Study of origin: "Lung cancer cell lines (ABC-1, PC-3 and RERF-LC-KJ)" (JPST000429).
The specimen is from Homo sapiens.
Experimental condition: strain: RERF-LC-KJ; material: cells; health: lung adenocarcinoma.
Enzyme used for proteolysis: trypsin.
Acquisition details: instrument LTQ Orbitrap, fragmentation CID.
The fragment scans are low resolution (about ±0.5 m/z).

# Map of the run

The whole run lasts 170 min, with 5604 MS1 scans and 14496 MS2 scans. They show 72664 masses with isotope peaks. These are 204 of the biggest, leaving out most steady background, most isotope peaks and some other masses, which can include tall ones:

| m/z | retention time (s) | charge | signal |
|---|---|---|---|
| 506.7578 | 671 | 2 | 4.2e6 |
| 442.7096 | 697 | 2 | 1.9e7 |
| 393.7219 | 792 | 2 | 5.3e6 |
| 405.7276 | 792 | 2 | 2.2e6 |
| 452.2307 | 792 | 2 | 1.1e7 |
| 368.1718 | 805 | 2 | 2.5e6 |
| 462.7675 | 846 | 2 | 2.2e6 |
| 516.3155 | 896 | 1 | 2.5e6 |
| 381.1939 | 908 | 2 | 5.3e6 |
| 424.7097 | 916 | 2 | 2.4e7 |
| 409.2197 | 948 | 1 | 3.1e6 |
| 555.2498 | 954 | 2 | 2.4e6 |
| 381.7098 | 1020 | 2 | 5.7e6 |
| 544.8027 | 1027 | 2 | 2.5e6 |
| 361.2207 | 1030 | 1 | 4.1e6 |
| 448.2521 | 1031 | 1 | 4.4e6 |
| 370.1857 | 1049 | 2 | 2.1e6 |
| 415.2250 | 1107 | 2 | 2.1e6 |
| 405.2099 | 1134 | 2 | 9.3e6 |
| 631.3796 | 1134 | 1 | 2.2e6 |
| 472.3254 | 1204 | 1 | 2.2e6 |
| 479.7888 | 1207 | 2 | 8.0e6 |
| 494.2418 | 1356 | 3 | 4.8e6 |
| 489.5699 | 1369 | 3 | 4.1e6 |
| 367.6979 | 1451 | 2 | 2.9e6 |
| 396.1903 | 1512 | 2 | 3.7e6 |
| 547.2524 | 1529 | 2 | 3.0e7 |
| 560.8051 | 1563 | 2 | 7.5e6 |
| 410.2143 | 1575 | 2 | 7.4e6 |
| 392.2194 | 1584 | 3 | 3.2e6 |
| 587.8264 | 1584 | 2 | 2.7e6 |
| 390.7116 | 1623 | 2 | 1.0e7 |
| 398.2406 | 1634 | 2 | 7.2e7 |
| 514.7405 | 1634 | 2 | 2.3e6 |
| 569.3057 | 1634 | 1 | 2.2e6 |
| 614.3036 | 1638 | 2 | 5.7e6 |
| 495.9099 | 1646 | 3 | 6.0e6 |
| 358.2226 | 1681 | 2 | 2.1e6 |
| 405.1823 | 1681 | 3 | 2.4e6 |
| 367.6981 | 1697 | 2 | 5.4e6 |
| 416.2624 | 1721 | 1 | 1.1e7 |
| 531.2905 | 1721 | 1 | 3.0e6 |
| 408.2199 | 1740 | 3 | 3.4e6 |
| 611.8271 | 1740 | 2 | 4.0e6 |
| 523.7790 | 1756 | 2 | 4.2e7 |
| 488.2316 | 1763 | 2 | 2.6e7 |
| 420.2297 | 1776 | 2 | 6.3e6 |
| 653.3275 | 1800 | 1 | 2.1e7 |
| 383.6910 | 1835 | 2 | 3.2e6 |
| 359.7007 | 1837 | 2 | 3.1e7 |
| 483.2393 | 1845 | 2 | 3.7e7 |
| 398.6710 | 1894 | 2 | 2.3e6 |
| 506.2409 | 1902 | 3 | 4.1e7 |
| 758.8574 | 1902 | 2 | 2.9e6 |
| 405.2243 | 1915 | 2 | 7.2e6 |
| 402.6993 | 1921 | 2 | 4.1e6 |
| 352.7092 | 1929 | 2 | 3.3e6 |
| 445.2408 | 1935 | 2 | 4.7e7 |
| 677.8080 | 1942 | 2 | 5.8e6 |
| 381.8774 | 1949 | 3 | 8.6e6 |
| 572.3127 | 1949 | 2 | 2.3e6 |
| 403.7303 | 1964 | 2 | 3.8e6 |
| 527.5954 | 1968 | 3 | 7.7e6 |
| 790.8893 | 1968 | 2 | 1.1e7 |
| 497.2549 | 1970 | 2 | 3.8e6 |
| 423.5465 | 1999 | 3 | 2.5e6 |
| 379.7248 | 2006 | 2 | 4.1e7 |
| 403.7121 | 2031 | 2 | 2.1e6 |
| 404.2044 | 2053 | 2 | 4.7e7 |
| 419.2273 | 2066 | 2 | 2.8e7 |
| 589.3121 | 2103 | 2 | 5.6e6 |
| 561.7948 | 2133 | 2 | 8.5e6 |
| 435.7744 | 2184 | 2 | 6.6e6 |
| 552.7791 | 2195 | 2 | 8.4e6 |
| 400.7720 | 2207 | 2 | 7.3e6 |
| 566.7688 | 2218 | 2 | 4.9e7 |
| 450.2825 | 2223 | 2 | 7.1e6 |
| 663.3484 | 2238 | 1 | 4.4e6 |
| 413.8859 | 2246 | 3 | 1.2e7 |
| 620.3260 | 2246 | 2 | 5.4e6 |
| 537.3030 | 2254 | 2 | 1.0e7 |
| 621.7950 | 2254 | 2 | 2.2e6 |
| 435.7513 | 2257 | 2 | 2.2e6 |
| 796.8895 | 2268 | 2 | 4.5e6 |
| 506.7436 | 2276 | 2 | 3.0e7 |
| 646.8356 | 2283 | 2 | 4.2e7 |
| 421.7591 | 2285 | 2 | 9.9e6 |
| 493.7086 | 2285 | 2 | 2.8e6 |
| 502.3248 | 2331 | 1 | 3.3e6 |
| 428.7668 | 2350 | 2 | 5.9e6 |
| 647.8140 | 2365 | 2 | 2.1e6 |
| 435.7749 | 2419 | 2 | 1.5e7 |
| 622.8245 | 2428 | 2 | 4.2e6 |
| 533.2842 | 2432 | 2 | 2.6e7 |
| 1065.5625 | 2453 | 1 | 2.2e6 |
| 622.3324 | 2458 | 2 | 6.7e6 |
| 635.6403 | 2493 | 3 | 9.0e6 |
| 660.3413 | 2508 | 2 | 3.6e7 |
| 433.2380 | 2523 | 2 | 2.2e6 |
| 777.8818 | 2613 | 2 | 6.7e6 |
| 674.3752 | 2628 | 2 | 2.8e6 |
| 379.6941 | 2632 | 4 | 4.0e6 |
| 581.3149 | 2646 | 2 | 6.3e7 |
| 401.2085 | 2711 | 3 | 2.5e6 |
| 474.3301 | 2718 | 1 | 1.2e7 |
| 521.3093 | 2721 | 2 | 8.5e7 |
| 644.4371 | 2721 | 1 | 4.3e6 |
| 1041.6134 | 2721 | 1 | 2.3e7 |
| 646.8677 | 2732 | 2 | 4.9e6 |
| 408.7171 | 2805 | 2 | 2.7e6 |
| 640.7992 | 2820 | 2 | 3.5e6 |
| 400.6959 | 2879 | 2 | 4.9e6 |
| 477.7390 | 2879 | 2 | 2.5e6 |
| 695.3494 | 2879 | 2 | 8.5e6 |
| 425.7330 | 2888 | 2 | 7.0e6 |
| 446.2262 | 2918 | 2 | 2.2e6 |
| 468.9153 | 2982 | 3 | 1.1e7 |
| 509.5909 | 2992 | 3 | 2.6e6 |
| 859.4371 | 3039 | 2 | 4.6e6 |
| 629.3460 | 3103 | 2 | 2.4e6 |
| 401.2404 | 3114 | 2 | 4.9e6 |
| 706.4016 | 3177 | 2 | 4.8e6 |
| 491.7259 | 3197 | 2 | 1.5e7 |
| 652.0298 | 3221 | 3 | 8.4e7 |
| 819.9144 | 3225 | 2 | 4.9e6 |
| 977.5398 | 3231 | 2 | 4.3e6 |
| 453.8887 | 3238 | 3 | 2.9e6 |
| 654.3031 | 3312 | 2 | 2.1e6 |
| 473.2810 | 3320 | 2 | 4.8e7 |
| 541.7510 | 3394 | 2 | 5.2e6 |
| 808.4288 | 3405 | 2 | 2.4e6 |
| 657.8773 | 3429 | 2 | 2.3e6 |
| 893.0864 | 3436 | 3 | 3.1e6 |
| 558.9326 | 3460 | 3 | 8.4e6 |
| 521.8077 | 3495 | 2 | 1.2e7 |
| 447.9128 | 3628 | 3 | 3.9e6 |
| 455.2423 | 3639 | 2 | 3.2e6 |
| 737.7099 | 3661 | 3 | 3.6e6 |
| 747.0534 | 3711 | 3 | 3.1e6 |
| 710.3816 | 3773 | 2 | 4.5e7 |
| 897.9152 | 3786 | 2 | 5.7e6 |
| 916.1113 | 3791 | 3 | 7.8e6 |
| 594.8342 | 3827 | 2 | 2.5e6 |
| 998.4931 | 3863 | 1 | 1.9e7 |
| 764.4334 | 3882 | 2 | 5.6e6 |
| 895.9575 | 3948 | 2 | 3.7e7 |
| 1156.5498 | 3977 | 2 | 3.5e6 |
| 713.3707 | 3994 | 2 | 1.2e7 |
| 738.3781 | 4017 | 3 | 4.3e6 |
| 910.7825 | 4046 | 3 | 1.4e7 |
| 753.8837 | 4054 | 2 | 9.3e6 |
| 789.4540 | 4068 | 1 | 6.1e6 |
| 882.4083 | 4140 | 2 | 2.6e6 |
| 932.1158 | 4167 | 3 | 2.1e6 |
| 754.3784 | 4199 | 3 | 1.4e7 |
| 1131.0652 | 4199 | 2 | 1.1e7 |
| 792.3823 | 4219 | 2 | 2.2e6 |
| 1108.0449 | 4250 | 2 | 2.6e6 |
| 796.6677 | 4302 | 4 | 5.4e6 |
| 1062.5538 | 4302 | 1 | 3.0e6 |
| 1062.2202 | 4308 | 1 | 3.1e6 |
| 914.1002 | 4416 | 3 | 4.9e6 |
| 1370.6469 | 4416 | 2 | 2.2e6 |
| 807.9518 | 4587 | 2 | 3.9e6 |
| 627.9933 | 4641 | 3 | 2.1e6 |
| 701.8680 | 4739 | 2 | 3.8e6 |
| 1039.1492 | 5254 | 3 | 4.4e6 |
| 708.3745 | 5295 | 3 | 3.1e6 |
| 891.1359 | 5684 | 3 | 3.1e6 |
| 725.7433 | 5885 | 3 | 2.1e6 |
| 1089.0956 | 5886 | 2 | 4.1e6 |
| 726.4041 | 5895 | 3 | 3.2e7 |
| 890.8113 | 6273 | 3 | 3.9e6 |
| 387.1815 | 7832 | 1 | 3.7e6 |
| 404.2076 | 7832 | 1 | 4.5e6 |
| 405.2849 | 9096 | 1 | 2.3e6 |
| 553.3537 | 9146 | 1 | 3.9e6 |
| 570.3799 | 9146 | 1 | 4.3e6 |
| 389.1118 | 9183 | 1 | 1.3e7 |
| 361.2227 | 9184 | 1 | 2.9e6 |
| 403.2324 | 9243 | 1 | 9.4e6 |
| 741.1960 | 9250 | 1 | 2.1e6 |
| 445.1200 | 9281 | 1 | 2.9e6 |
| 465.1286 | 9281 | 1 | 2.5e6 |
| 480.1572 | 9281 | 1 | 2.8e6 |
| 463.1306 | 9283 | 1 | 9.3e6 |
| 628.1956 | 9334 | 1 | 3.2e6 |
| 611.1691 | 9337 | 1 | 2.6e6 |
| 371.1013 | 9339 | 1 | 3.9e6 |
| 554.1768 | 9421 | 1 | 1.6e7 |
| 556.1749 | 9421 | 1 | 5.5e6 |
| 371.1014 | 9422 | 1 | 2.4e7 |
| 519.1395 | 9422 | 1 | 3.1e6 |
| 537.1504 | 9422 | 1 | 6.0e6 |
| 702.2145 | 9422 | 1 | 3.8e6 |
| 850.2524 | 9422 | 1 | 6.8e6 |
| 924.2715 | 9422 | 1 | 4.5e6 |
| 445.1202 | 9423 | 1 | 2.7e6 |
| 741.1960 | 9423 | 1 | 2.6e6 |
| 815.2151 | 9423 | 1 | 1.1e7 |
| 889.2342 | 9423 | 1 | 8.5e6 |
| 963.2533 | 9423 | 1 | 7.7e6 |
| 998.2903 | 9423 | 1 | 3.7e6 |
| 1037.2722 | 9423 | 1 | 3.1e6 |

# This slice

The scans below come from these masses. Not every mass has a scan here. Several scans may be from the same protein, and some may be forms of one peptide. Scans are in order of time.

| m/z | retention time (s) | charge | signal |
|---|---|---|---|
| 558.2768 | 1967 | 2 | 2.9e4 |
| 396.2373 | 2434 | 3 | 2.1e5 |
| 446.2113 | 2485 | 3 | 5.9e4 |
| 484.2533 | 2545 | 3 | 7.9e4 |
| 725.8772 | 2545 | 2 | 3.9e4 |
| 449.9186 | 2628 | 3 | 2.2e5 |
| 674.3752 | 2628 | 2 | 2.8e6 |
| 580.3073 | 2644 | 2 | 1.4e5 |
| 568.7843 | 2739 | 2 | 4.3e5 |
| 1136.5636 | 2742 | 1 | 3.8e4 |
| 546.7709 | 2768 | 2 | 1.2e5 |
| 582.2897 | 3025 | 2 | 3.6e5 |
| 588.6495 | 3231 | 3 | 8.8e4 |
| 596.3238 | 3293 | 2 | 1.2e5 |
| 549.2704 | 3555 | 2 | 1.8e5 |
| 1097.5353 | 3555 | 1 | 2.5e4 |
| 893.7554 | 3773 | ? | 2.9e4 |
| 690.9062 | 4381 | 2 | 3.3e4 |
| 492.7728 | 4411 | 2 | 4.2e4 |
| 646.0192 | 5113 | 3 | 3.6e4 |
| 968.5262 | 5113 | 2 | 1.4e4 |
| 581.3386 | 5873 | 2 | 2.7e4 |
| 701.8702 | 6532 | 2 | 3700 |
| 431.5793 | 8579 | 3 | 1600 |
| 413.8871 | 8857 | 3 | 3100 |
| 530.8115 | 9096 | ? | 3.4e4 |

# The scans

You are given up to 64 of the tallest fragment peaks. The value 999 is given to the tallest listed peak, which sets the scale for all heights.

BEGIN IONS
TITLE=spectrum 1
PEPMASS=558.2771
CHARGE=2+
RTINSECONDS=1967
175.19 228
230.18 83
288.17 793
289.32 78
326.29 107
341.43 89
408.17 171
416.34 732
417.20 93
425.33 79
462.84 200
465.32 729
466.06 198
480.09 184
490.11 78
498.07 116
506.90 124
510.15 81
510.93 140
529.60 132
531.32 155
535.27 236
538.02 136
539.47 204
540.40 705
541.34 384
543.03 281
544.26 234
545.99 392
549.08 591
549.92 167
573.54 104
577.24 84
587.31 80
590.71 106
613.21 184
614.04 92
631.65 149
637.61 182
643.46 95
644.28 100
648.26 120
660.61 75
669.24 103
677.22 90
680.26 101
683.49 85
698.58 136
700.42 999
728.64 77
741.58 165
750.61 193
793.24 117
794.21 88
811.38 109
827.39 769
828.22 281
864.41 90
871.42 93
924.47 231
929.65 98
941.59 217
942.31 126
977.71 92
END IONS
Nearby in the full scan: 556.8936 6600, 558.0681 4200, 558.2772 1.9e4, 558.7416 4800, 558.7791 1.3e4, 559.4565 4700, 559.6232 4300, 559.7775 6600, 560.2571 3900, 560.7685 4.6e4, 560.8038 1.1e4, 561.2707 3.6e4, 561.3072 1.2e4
Annotation: y1 (175.19), y2 (288.17), y3 or b4 (416.34), y8(2+) (465.32), y4 (529.60), prec-18(2+) (549.08), b6 (587.31), y5 (643.46), y6-17 or b7-17 (683.49), y6 (700.42), b8-17 (811.38), b9-17 (924.47), y8 (929.65), b9 (941.59)
Leading candidate: DANN[+0.9840]GNLQLR
Estimated confidence: very likely, 90%
Other contenders: DAN[+0.9840]NGNLQLR (long shot, 10%)
Too few site-determining ions to place the modification firmly.
Protein: Lupus La protein (SSB, P05455)

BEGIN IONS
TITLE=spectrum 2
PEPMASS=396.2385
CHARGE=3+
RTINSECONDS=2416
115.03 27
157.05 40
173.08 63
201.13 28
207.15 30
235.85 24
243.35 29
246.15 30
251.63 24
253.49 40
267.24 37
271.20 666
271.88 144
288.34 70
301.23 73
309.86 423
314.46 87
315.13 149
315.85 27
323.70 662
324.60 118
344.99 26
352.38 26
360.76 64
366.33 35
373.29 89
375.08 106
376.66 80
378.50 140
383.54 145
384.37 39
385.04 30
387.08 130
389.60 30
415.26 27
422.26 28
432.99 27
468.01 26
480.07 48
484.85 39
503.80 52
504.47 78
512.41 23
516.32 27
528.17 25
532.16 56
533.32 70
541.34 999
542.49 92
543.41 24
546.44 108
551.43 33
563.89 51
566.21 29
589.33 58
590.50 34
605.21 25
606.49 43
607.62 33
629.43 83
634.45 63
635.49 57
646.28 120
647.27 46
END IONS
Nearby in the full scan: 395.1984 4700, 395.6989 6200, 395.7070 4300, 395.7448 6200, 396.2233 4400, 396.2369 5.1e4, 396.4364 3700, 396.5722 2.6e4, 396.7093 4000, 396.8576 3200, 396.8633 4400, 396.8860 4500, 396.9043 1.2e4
Annotation: none made
Leading candidate: no peptide assigned

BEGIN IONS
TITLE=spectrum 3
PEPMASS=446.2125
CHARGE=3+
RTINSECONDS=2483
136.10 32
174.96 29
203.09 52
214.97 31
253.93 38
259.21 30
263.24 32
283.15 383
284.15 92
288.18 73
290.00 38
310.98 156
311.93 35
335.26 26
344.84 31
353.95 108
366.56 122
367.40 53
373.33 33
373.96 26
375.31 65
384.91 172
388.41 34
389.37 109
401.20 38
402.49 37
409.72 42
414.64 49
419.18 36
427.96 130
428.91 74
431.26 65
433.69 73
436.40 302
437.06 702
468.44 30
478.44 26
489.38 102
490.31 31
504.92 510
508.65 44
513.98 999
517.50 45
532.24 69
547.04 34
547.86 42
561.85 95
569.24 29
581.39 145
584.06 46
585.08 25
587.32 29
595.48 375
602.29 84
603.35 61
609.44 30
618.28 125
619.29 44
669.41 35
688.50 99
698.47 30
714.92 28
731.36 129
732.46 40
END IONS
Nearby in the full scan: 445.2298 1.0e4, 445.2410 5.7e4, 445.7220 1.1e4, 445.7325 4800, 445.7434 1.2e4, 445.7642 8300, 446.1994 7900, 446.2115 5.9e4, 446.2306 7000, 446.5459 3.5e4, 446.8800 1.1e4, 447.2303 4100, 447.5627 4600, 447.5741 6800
Annotation: imm. Y (136.10), a2 (283.15), b2 (310.98), y6(2+) (384.91), y8-18(2+) (504.92), y8(2+) (513.98), y4 (532.24), b4 (569.24), y9(2+) (595.48), y5 (669.41)
Leading candidate: FYEEVHDLER
Estimated confidence: toss-up, 50%
Protein: Nucleosome assembly protein 1-like 1 (NAP1L1, P55209) (or a close relative), if the peptide is right

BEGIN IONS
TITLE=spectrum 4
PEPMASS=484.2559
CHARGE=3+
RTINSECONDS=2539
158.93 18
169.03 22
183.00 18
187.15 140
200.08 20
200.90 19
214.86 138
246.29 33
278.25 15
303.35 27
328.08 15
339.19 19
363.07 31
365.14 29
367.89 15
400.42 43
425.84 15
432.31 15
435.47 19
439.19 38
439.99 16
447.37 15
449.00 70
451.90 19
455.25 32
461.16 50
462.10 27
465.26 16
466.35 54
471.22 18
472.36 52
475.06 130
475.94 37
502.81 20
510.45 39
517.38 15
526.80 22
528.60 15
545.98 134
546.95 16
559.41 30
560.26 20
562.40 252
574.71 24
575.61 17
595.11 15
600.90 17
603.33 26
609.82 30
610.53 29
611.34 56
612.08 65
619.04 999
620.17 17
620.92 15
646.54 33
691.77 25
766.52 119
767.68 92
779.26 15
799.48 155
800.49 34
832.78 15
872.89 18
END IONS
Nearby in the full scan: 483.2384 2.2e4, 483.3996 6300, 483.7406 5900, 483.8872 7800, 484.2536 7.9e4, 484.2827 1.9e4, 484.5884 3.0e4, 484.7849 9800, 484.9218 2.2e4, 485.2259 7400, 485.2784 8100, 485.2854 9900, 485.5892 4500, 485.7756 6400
Annotation: a2 (187.15), y2 (246.29), y3 (303.35), b5 or y11(2+) (562.40), b12(2+) (603.33), y12(2+) (619.04)
Leading candidate: TILHPNGGTEQGAR
Estimated confidence: very likely, 95%
Protein: Plasma membrane ascorbate-dependent reductase CYBRD1 (CYBRD1, Q53TN4)

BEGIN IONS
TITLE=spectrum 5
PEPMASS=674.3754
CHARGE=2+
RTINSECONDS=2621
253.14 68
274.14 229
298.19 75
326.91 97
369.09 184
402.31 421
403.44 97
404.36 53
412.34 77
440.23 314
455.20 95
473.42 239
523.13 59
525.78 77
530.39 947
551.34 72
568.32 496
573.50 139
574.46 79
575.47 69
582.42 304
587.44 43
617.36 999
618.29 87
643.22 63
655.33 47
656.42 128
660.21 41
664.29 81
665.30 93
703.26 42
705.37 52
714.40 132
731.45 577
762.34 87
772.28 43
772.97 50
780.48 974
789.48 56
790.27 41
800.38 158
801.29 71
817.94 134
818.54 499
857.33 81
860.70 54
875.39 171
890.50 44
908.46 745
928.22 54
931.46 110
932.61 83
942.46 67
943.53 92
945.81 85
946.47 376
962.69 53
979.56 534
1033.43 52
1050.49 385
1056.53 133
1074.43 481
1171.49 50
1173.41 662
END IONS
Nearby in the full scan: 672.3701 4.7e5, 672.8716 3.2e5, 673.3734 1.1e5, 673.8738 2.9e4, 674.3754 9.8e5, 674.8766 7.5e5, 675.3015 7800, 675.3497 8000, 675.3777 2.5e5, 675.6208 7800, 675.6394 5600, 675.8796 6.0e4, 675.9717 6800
Annotation: y2 (274.14), b3 (298.19), b4 (369.09), y3 (402.31), y3 13C (403.44), a5 (412.34), b5 (440.23), y4-18 or y8(2+) (455.20), y4 (473.42), y10(2+) (525.78), y5 (530.39), b6-17 (551.34), b6 (568.32), y11-18(2+) (573.50), y11(2+) (582.42), y6 (617.36), y6 13C (618.29), prec-18(2+) (665.30), b7-17 (714.40), b7 (731.45), y7-18 (762.34), y7 (780.48), b8-18 (800.38), b8 (818.54), b9-18 (857.33), b9 (875.39), y8-18 (890.50), y8 (908.46), b10 (946.47), y9 (979.56), y10-17 (1033.43), y10 (1050.49), b11-18 (1056.53), b11 (1074.43), b12 (1173.41)
Leading candidate: ALIAAQYSGAQVR
Estimated confidence: near certain, 99%
Protein: Elongation factor 1-gamma (EEF1G, P26641)

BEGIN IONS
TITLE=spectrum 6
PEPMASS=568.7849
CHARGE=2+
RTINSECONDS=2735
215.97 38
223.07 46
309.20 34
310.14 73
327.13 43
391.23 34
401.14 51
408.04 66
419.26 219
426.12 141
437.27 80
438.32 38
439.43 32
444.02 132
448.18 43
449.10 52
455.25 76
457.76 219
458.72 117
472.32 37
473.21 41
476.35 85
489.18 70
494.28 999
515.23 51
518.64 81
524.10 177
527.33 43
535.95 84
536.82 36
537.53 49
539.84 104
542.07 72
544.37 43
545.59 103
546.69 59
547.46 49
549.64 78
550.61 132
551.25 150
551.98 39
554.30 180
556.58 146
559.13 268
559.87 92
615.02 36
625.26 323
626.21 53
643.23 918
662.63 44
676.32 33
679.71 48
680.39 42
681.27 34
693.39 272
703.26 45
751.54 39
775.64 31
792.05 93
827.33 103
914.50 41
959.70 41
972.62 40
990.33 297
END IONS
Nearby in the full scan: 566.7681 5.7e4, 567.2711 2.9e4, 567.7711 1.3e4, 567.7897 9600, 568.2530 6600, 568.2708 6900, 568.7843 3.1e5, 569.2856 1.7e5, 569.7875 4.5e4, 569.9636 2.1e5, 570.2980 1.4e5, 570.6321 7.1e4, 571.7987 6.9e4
Annotation: y3 (310.14), b4-18 (327.13), b5-18 (426.12), b5 (444.02), y5 (494.28), b6-18 (554.30), prec-18(2+) (559.87), b7-18 (625.26), b7 (643.23), y7 (693.39), y8 (792.05), b9 (827.33), b10 (990.33)
Leading candidate: SLGSVQAPSYGA
Estimated confidence: very likely, 90%
Protein: Keratin, type I cytoskeletal 18 (KRT18, P05783) (or a close relative)

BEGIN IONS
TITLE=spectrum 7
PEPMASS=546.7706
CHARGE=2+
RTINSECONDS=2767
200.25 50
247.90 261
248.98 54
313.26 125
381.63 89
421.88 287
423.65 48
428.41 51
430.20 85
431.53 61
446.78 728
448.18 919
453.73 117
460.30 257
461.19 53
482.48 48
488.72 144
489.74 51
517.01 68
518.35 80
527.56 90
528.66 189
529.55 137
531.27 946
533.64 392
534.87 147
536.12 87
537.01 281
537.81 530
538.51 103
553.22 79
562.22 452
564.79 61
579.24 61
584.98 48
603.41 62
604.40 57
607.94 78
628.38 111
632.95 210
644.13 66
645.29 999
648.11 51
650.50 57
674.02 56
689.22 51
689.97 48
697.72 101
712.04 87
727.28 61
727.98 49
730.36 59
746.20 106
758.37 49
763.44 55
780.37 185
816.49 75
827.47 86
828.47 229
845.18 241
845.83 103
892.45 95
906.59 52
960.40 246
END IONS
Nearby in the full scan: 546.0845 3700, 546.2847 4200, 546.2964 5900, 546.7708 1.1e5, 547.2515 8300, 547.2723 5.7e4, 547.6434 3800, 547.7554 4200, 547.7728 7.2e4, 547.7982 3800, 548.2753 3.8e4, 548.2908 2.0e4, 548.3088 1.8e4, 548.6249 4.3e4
Annotation: b2 (200.25), y2 (247.90), b3 (313.26), y4-18 (430.20), y4 (448.18), b4 (460.30), b4 13C (461.19), b5 (531.27), prec-18(2+) (537.81), y5 (562.22), b6-17 (628.38), b6 (645.29), b7 (746.20), y7-17 (763.44), y7 (780.37), b8-18 (827.47), b8-17 (828.47), b9 (960.40)
Leading candidate: AQIFANTVDN
Estimated confidence: near certain, 99%
Protein: Keratin, type I cytoskeletal 18 (KRT18, P05783) (or a close relative)

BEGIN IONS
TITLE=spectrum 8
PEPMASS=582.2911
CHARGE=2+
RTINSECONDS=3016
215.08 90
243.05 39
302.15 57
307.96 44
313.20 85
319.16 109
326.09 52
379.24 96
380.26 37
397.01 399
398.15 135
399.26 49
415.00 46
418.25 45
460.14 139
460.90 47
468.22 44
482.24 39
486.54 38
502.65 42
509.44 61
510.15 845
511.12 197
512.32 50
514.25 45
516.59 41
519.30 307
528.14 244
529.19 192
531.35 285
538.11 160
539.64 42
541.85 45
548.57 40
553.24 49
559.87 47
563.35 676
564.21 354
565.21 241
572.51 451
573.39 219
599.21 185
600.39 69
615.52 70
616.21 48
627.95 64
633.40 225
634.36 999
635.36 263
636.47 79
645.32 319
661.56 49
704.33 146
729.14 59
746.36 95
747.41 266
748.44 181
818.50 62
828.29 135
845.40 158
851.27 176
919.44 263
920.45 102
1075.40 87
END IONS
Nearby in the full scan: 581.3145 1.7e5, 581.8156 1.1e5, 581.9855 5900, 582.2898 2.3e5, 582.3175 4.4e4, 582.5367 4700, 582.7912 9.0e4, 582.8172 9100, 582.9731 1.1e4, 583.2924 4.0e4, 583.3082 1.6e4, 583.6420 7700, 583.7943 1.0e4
Against scan 7, this peptide measures about 71.04 Da heavier. The peaks in common include that scan's b3, b4, b5, b6 and b7. Shifted by that mass: that scan's y2 to 319.16 (y3 here), y4 to 519.30 (y5 here), y5 to 633.40 (y6 here), y7 to 851.27 (y8 here).
Annotation: y3-17 (302.15), b3 (313.20), y3 (319.16), y4 (418.25), b4 (460.14), b5-17 (514.25), y5 (519.30), b5 (531.35), y6-17 (616.21), y6 (633.40), b6 (645.32), y7 (704.33), b7 (746.36), b8-17 (828.29), b8 (845.40), y8 (851.27), y10-17 (1075.40)
Leading candidate: AQIFANTVDNA
Estimated confidence: near certain, 99%
Protein: Keratin, type I cytoskeletal 18 (KRT18, P05783) (or a close relative)

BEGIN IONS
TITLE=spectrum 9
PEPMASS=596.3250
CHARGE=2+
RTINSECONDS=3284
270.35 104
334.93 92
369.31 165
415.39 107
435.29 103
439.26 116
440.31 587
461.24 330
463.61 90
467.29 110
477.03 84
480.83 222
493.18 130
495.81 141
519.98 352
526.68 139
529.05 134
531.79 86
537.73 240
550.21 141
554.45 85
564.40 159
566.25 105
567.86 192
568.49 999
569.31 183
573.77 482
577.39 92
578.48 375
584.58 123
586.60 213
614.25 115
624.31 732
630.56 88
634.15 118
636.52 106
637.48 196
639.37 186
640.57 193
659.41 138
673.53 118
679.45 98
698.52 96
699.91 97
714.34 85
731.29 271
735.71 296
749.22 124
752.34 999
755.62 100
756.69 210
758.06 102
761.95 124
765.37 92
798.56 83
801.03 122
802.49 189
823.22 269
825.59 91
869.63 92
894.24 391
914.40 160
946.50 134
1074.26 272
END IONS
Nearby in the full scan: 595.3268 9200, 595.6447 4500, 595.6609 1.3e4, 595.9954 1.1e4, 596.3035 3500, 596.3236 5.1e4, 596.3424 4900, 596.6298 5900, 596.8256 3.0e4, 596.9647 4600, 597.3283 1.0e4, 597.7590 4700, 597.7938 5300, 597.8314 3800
Against scan 5, this peptide measures about 156.10 Da lighter. The peaks in common include scan 5's b4, b5, b6, b7 and b10. Moved by the same mass: scan 5's y6 to 461.24 (y5 here), y7 to 624.31 (y6 here), y8 to 752.34 (y7 here), y9 to 823.22 (y8 here), y10 to 894.24 (y9 here).
Annotation: a3 (270.35), b4 (369.31), b5 (440.31), y5 (461.24), b6 (568.49), b6 13C (569.31), y6 (624.31), b7-17 (714.34), b7 (731.29), y7 (752.34), y8 (823.22), y9 (894.24), b10 (946.50)
Leading candidate: ALIAAQYSGAQV
Estimated confidence: near certain, 99%
Protein: Elongation factor 1-gamma (EEF1G, P26641)

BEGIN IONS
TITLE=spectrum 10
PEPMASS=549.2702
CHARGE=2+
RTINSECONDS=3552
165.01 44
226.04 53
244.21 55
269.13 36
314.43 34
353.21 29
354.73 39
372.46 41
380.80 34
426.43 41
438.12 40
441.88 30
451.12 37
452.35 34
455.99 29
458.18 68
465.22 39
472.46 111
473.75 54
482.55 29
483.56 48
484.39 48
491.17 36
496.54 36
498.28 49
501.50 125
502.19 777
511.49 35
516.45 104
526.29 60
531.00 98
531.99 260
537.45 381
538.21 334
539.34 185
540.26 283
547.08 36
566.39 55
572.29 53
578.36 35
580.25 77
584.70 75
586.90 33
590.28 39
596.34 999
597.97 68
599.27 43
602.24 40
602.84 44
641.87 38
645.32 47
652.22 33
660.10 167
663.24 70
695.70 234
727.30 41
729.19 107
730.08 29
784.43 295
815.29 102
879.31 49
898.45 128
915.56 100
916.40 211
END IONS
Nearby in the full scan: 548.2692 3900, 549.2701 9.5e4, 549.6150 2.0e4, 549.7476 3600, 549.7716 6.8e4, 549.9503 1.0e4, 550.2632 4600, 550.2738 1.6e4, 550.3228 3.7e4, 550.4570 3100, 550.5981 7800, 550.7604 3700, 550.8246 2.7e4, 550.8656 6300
Annotation: b4-18 (353.21), y5 (438.12), b5-18 (484.39), b5 (502.19), prec-18(2+) (540.26), y7-18 (578.36), y7 (596.34), b7 (660.10), y8 (727.30), y9 (784.43), y10-18 (879.31), b11-18 (898.45), b11 (916.40)
Leading candidate: SIIGMGTGAGAY
Estimated confidence: near certain, 99%
Protein: Protein NDRG1 (NDRG1, Q92597)

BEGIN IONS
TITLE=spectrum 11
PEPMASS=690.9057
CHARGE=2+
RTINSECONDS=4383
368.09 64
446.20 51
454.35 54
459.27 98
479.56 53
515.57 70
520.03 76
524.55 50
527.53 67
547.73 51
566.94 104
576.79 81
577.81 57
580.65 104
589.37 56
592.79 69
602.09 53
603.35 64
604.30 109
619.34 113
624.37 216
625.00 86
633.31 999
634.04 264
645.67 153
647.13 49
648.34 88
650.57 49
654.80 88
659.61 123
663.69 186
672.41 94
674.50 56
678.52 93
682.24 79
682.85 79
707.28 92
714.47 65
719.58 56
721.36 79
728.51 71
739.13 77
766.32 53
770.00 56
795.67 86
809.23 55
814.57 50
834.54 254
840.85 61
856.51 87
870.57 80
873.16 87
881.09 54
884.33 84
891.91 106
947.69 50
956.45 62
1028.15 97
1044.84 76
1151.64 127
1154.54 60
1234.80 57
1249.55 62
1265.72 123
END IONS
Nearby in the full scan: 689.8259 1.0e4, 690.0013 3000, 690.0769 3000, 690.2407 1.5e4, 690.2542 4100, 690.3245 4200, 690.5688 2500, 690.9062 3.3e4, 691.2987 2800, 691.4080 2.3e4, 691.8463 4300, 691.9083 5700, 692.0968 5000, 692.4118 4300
Annotation: b6 (624.37), b12(2+) (633.31), b7 (721.36), b8 (834.54), b11 (1151.64), y11 (1154.54), b12 (1265.72)
Leading candidate: ILSGRPPLGFLNP
Estimated confidence: near certain, 99%
Protein: Tripeptidyl-peptidase 1 (TPP1, O14773)

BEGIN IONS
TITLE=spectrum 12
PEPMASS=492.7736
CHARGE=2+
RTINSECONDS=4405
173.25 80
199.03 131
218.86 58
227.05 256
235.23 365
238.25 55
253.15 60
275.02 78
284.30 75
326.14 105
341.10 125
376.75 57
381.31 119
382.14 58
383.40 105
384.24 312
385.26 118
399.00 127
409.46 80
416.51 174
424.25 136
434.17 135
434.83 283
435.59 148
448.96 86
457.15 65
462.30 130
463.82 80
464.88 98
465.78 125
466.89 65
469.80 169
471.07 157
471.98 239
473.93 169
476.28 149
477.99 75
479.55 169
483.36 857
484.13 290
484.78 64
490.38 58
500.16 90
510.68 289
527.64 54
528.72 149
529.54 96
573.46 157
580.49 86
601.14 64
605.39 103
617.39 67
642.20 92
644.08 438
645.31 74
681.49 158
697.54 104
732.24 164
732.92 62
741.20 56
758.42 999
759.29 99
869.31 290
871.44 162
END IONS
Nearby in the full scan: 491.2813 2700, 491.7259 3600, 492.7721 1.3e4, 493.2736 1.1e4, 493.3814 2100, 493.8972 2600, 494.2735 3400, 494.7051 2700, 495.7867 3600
Annotation: a2 (199.03), b2 (227.05), y2 (253.15), b3 (341.10), y3 (384.24), b4-17 (471.07), prec-18(2+) (483.36), b5 (601.14), y5 (644.08), b6 (732.24), y6-17 (741.20), y6 (758.42), y6 13C (759.29), b7 (869.31), y7 (871.44)
Leading candidate: ILNFLMHP
Estimated confidence: near certain, 99%
Protein: Protein DEK (DEK, P35659)

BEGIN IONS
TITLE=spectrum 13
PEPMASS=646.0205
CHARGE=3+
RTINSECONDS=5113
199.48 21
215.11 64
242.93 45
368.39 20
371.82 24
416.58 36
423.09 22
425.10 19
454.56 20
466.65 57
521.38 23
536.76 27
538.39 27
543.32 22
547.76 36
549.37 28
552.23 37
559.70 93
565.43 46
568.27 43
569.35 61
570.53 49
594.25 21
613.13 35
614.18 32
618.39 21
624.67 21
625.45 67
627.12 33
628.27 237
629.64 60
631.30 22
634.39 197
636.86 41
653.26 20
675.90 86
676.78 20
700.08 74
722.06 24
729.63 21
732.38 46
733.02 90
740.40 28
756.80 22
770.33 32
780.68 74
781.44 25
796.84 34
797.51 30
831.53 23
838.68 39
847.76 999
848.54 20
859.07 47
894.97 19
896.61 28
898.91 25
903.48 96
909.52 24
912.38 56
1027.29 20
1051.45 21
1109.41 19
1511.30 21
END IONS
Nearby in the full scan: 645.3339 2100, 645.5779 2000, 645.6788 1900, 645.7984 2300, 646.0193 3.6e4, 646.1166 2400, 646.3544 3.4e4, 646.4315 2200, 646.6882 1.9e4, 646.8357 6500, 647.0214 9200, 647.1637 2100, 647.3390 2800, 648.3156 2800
Annotation: a2 (215.11), y3 (425.10), y4 (538.39), y14-18(3+) or y14-17(3+) (559.70), b5-18 (568.27), y5-17 or b11-18(2+) (634.39), y11(2+) (675.90), b12(2+) (700.08), y12(2+) (732.38), y13(2+) (796.84), y14(2+) (847.76), y7 (909.52)
Leading candidate: LETEIEALKEELLFMK
Estimated confidence: near certain, 99%
Protein: Keratin, type I cytoskeletal 18 (KRT18, P05783) (or a close relative)

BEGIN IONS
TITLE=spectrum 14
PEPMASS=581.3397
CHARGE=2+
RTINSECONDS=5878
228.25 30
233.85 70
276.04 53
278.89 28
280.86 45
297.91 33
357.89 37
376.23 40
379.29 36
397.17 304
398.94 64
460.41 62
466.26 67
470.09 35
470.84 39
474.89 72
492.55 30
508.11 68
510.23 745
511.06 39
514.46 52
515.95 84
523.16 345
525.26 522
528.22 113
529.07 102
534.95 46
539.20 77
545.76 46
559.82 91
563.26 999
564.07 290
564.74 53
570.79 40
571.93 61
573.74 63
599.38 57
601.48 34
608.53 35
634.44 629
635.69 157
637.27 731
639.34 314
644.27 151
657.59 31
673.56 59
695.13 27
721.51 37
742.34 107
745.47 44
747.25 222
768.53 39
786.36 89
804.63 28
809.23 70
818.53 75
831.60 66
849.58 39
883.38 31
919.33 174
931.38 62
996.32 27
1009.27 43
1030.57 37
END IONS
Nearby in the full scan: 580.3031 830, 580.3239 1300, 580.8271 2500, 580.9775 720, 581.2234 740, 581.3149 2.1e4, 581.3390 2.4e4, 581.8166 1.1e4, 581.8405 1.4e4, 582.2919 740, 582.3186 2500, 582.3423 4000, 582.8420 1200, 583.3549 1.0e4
Annotation: y3 (376.23), y4 (523.16), b5 (525.26), y5 (637.27), b6 (639.34), b7 (786.36), b8 (883.38)
Leading candidate: ILQAVNFPFL
Estimated confidence: near certain, 98%
Protein: cAMP-dependent protein kinase catalytic subunit beta (PRKACB, P22694) (or a close relative)

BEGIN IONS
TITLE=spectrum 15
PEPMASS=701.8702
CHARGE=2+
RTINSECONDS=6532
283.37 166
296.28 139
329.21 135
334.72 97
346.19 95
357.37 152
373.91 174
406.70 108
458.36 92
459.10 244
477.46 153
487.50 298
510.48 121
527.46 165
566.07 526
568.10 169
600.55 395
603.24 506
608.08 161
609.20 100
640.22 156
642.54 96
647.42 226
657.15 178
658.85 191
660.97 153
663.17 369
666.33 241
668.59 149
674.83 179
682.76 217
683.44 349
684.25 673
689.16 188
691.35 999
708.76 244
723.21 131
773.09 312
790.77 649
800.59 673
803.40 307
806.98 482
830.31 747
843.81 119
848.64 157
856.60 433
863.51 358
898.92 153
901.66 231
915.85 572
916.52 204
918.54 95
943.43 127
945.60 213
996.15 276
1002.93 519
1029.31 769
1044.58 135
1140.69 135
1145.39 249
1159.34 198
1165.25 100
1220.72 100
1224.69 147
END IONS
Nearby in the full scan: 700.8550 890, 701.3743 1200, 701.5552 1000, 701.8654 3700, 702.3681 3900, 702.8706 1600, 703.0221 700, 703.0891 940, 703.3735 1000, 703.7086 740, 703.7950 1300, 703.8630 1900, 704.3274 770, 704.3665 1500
Annotation: b4 (458.36), y5 (603.24), y7 (773.09), y8 (830.31), y9 (945.60), y11 (1145.39), b11 (1159.34)
Leading candidate: EKLSDGIGVM[+15.9949]LPQ
Estimated confidence: very likely, 95%
Protein: DNA mismatch repair protein Msh6 (MSH6, P52701)

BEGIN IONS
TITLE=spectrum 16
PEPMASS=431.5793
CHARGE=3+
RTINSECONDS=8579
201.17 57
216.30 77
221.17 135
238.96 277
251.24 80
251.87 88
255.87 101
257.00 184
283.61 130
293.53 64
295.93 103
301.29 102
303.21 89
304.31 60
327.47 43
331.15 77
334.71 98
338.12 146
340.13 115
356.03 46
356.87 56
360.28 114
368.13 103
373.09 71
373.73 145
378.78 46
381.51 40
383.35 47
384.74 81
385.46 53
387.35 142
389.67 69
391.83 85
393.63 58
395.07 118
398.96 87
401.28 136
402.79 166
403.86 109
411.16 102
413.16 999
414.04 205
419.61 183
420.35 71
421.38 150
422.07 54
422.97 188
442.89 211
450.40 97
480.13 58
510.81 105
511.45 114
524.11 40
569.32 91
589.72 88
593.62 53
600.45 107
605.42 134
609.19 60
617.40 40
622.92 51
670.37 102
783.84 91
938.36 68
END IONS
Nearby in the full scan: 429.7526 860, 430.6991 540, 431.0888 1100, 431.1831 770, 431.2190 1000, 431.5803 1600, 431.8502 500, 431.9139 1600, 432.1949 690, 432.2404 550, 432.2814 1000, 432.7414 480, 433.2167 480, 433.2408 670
Annotation: none made
Leading candidate: no confident match

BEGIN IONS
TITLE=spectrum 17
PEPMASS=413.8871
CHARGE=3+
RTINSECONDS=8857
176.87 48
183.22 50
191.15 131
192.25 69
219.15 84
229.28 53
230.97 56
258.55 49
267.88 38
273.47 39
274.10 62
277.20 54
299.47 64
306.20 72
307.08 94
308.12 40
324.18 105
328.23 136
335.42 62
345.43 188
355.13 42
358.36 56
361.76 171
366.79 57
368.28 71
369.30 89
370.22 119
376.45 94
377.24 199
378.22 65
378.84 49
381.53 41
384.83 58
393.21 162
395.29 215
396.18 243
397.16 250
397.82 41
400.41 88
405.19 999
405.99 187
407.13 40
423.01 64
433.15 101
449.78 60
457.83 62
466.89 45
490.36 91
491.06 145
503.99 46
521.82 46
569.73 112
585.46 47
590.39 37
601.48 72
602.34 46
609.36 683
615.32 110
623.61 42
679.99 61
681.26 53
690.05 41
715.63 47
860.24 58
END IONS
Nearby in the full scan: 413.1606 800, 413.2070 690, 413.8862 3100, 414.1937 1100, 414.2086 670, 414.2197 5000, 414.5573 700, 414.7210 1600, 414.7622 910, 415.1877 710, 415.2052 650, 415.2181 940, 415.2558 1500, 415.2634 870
Annotation: none made
Leading candidate: unidentified

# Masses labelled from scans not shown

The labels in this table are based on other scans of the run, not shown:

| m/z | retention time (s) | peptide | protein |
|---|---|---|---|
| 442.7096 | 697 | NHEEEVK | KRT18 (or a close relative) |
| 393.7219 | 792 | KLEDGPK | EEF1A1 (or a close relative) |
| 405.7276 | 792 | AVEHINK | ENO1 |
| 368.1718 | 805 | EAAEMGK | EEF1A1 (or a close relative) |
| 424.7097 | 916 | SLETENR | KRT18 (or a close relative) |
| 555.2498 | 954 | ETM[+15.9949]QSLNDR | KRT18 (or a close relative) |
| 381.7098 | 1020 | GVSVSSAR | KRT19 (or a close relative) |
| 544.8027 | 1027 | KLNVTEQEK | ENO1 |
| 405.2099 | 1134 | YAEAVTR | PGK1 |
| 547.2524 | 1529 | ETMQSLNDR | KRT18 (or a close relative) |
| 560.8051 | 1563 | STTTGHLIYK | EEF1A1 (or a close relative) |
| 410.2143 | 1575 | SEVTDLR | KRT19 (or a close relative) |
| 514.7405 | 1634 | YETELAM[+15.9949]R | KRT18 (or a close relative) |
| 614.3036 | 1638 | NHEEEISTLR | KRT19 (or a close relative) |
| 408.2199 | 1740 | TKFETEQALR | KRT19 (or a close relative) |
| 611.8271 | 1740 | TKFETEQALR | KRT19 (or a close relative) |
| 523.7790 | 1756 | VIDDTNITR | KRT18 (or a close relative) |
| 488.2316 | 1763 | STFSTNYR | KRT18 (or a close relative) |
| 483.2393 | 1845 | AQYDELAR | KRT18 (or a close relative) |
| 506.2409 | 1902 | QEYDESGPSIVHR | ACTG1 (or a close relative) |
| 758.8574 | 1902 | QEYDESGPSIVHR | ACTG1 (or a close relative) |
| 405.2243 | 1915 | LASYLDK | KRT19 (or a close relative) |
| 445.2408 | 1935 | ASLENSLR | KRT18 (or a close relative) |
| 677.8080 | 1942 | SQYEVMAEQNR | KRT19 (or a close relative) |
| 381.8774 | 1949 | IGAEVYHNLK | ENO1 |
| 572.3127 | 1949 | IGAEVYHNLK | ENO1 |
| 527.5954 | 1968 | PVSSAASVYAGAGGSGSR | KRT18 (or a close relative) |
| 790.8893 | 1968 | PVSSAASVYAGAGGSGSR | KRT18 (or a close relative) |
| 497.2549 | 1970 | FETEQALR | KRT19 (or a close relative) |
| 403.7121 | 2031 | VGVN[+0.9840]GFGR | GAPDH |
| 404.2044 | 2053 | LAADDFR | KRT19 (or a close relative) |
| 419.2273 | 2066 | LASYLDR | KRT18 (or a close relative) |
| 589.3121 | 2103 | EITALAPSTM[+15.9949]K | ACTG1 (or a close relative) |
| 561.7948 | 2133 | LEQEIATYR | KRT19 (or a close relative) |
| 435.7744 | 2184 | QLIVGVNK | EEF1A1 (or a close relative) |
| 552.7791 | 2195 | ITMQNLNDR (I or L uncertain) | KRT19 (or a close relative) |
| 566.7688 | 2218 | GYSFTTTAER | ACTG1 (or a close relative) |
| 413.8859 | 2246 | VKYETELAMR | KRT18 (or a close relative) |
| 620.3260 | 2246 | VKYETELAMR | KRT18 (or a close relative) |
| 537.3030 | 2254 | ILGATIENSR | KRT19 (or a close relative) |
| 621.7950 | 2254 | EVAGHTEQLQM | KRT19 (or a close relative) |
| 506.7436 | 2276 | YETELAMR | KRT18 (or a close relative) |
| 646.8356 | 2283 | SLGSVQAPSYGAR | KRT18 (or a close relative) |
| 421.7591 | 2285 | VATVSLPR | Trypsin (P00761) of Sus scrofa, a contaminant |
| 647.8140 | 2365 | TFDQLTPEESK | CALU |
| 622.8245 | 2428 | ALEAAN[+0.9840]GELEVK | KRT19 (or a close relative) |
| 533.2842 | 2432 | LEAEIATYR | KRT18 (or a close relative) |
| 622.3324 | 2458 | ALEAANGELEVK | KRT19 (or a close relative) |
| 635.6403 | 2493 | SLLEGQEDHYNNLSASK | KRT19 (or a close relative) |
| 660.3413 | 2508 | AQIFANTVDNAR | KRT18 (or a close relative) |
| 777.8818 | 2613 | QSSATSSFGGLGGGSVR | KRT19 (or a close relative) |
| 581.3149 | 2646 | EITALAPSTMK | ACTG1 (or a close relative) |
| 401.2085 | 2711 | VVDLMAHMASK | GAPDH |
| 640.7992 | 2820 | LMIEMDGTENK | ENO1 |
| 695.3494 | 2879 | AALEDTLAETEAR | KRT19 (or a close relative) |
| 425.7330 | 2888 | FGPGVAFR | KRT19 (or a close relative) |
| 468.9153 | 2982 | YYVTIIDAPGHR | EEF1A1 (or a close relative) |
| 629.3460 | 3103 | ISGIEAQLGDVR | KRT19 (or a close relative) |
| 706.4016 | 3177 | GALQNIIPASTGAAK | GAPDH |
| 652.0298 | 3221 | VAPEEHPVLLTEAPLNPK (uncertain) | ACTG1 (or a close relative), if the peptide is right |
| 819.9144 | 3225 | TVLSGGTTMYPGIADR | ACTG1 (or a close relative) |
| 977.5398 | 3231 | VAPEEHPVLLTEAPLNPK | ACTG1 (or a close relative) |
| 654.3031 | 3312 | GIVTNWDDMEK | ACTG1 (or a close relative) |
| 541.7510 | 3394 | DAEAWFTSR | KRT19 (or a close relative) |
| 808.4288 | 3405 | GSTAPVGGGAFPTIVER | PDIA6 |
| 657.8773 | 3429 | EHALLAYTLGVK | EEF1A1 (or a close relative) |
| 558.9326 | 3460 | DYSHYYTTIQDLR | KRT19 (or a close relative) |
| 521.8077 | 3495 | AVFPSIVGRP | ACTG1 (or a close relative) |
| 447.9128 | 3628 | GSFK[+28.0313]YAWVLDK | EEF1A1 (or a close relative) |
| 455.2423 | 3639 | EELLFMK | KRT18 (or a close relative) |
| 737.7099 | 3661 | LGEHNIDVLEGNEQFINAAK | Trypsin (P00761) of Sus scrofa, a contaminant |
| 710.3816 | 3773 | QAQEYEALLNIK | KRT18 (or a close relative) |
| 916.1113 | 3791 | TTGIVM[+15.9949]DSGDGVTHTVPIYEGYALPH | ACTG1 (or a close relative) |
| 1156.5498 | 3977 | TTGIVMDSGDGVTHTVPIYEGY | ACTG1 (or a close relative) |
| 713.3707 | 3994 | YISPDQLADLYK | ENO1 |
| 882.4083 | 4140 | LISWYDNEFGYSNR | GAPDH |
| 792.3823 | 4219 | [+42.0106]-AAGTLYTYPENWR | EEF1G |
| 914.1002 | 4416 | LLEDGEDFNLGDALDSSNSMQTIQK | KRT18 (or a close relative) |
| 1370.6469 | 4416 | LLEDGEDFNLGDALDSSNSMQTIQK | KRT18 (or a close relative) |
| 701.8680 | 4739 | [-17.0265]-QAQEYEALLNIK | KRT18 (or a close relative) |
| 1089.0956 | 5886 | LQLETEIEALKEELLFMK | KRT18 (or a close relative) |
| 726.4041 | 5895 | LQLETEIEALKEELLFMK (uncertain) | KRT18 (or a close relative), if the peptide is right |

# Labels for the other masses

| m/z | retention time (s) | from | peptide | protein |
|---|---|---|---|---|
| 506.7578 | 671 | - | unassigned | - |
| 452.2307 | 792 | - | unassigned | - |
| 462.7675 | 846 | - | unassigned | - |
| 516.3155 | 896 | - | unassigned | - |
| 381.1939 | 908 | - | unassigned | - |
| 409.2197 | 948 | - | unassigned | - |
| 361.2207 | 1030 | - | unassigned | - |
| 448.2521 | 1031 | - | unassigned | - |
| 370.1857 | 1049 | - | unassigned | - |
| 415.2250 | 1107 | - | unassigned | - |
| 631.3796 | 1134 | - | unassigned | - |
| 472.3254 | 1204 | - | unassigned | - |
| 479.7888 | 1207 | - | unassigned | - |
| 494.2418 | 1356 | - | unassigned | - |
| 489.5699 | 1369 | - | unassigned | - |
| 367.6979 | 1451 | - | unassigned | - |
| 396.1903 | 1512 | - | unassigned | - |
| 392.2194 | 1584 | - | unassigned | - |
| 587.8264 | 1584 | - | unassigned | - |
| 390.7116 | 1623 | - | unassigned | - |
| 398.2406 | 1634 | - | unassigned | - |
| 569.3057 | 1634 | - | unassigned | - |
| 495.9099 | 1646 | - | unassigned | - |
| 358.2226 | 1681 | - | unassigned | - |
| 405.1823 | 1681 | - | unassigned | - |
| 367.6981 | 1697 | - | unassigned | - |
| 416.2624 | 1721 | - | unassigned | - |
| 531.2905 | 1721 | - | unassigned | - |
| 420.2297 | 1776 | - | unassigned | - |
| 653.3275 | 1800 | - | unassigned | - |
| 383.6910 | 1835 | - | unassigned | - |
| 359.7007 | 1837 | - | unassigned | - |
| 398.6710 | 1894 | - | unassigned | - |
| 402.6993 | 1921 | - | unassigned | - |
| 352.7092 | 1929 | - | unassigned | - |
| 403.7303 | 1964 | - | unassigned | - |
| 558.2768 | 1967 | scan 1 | DANN[+0.9840]GNLQLR (site uncertain) | SSB |
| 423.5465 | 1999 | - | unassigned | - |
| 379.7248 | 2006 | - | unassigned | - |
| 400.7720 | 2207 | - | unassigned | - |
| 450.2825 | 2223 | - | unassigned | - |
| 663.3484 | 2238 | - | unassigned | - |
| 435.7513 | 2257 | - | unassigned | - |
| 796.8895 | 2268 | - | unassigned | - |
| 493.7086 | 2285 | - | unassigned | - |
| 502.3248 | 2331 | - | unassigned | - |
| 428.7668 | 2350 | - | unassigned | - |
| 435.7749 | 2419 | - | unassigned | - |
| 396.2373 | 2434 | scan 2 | unassigned | - |
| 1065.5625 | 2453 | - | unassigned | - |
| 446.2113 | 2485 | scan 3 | FYEEVHDLER (uncertain) | NAP1L1 (or a close relative), if the peptide is right |
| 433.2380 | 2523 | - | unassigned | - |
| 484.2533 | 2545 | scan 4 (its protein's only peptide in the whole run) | TILHPNGGTEQGAR | CYBRD1 (rests on one peptide) |
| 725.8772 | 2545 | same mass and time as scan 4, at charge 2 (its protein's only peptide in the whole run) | TILHPNGGTEQGAR | CYBRD1 (rests on one peptide) |
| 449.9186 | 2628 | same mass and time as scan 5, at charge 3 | ALIAAQYSGAQVR | EEF1G |
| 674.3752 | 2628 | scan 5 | ALIAAQYSGAQVR | EEF1G |
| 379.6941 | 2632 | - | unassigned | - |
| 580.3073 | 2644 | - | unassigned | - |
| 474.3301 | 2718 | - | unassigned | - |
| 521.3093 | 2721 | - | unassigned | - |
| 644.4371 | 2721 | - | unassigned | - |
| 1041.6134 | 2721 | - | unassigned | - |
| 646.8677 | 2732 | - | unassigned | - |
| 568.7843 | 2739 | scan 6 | SLGSVQAPSYGA | KRT18 (or a close relative) |
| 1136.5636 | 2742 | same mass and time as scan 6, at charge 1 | SLGSVQAPSYGA | KRT18 (or a close relative) |
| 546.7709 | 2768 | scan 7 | AQIFANTVDN | KRT18 (or a close relative) |
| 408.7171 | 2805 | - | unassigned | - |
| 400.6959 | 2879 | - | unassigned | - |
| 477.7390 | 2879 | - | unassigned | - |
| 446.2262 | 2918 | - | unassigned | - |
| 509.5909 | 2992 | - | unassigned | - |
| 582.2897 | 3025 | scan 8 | AQIFANTVDNA | KRT18 (or a close relative) |
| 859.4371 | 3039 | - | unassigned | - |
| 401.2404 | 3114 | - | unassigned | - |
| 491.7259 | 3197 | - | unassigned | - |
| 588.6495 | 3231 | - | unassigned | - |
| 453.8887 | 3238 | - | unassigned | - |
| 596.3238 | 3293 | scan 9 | ALIAAQYSGAQV | EEF1G |
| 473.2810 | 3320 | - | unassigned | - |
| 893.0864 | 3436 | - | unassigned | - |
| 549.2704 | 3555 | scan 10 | SIIGMGTGAGAY | NDRG1 |
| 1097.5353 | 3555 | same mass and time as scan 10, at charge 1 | SIIGMGTGAGAY | NDRG1 |
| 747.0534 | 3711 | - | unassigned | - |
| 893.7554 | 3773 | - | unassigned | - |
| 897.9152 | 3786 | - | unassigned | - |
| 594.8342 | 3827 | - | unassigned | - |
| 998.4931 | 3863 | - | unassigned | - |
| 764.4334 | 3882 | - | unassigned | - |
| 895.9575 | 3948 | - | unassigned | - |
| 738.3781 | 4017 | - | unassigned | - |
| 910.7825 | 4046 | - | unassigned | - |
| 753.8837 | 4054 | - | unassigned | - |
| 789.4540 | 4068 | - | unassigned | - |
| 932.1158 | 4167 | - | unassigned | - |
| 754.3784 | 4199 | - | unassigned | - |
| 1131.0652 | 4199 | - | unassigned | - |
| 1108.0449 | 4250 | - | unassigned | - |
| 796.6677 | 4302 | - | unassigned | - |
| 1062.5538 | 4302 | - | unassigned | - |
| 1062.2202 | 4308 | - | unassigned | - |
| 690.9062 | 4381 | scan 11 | ILSGRPPLGFLNP | TPP1 |
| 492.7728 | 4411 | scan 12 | ILNFLMHP | DEK |
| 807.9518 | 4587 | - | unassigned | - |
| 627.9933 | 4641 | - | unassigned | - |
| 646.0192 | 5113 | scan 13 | LETEIEALKEELLFMK | KRT18 (or a close relative) |
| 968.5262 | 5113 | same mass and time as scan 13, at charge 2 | LETEIEALKEELLFMK | KRT18 (or a close relative) |
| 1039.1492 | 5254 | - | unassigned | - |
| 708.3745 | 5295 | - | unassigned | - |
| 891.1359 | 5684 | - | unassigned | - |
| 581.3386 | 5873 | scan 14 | ILQAVNFPFL | PRKACB (or a close relative) |
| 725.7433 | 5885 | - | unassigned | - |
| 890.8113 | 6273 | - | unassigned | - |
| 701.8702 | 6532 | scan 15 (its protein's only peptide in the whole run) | EKLSDGIGVM[+15.9949]LPQ | MSH6 (rests on one peptide) |
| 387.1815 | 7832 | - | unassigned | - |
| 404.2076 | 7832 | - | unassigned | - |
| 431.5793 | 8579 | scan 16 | unassigned | - |
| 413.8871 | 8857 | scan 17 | unassigned | - |
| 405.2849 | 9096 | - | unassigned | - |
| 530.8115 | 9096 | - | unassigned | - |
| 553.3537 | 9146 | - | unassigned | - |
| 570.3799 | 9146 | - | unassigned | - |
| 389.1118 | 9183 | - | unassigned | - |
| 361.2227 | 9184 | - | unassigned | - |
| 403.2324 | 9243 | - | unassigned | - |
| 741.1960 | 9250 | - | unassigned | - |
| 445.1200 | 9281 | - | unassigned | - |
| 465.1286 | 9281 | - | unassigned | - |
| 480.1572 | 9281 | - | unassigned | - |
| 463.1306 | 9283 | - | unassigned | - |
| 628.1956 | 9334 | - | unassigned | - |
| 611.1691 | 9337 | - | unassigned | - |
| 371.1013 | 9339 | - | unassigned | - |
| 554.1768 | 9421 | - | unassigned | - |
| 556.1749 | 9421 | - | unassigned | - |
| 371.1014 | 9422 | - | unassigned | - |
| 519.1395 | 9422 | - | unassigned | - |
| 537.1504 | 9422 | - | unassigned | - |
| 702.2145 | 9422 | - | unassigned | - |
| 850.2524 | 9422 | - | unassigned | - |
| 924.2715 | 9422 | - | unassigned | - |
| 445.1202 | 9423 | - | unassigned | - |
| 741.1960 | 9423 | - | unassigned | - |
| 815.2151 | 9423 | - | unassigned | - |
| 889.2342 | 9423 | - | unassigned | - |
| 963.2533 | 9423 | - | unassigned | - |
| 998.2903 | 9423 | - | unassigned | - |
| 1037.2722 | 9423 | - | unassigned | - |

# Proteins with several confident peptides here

- Scans 5 and 9: 2 peptides of Elongation factor 1-gamma (EEF1G, P26641). These scans cover residues 18-30 of its 437 residues.
- Scans 6, 7, 8 and 13: 4 peptides of Keratin, type I cytoskeletal 18 (KRT18, P05783). These scans cover residues 15-26, 138-148 and 199-214 of its 430 residues.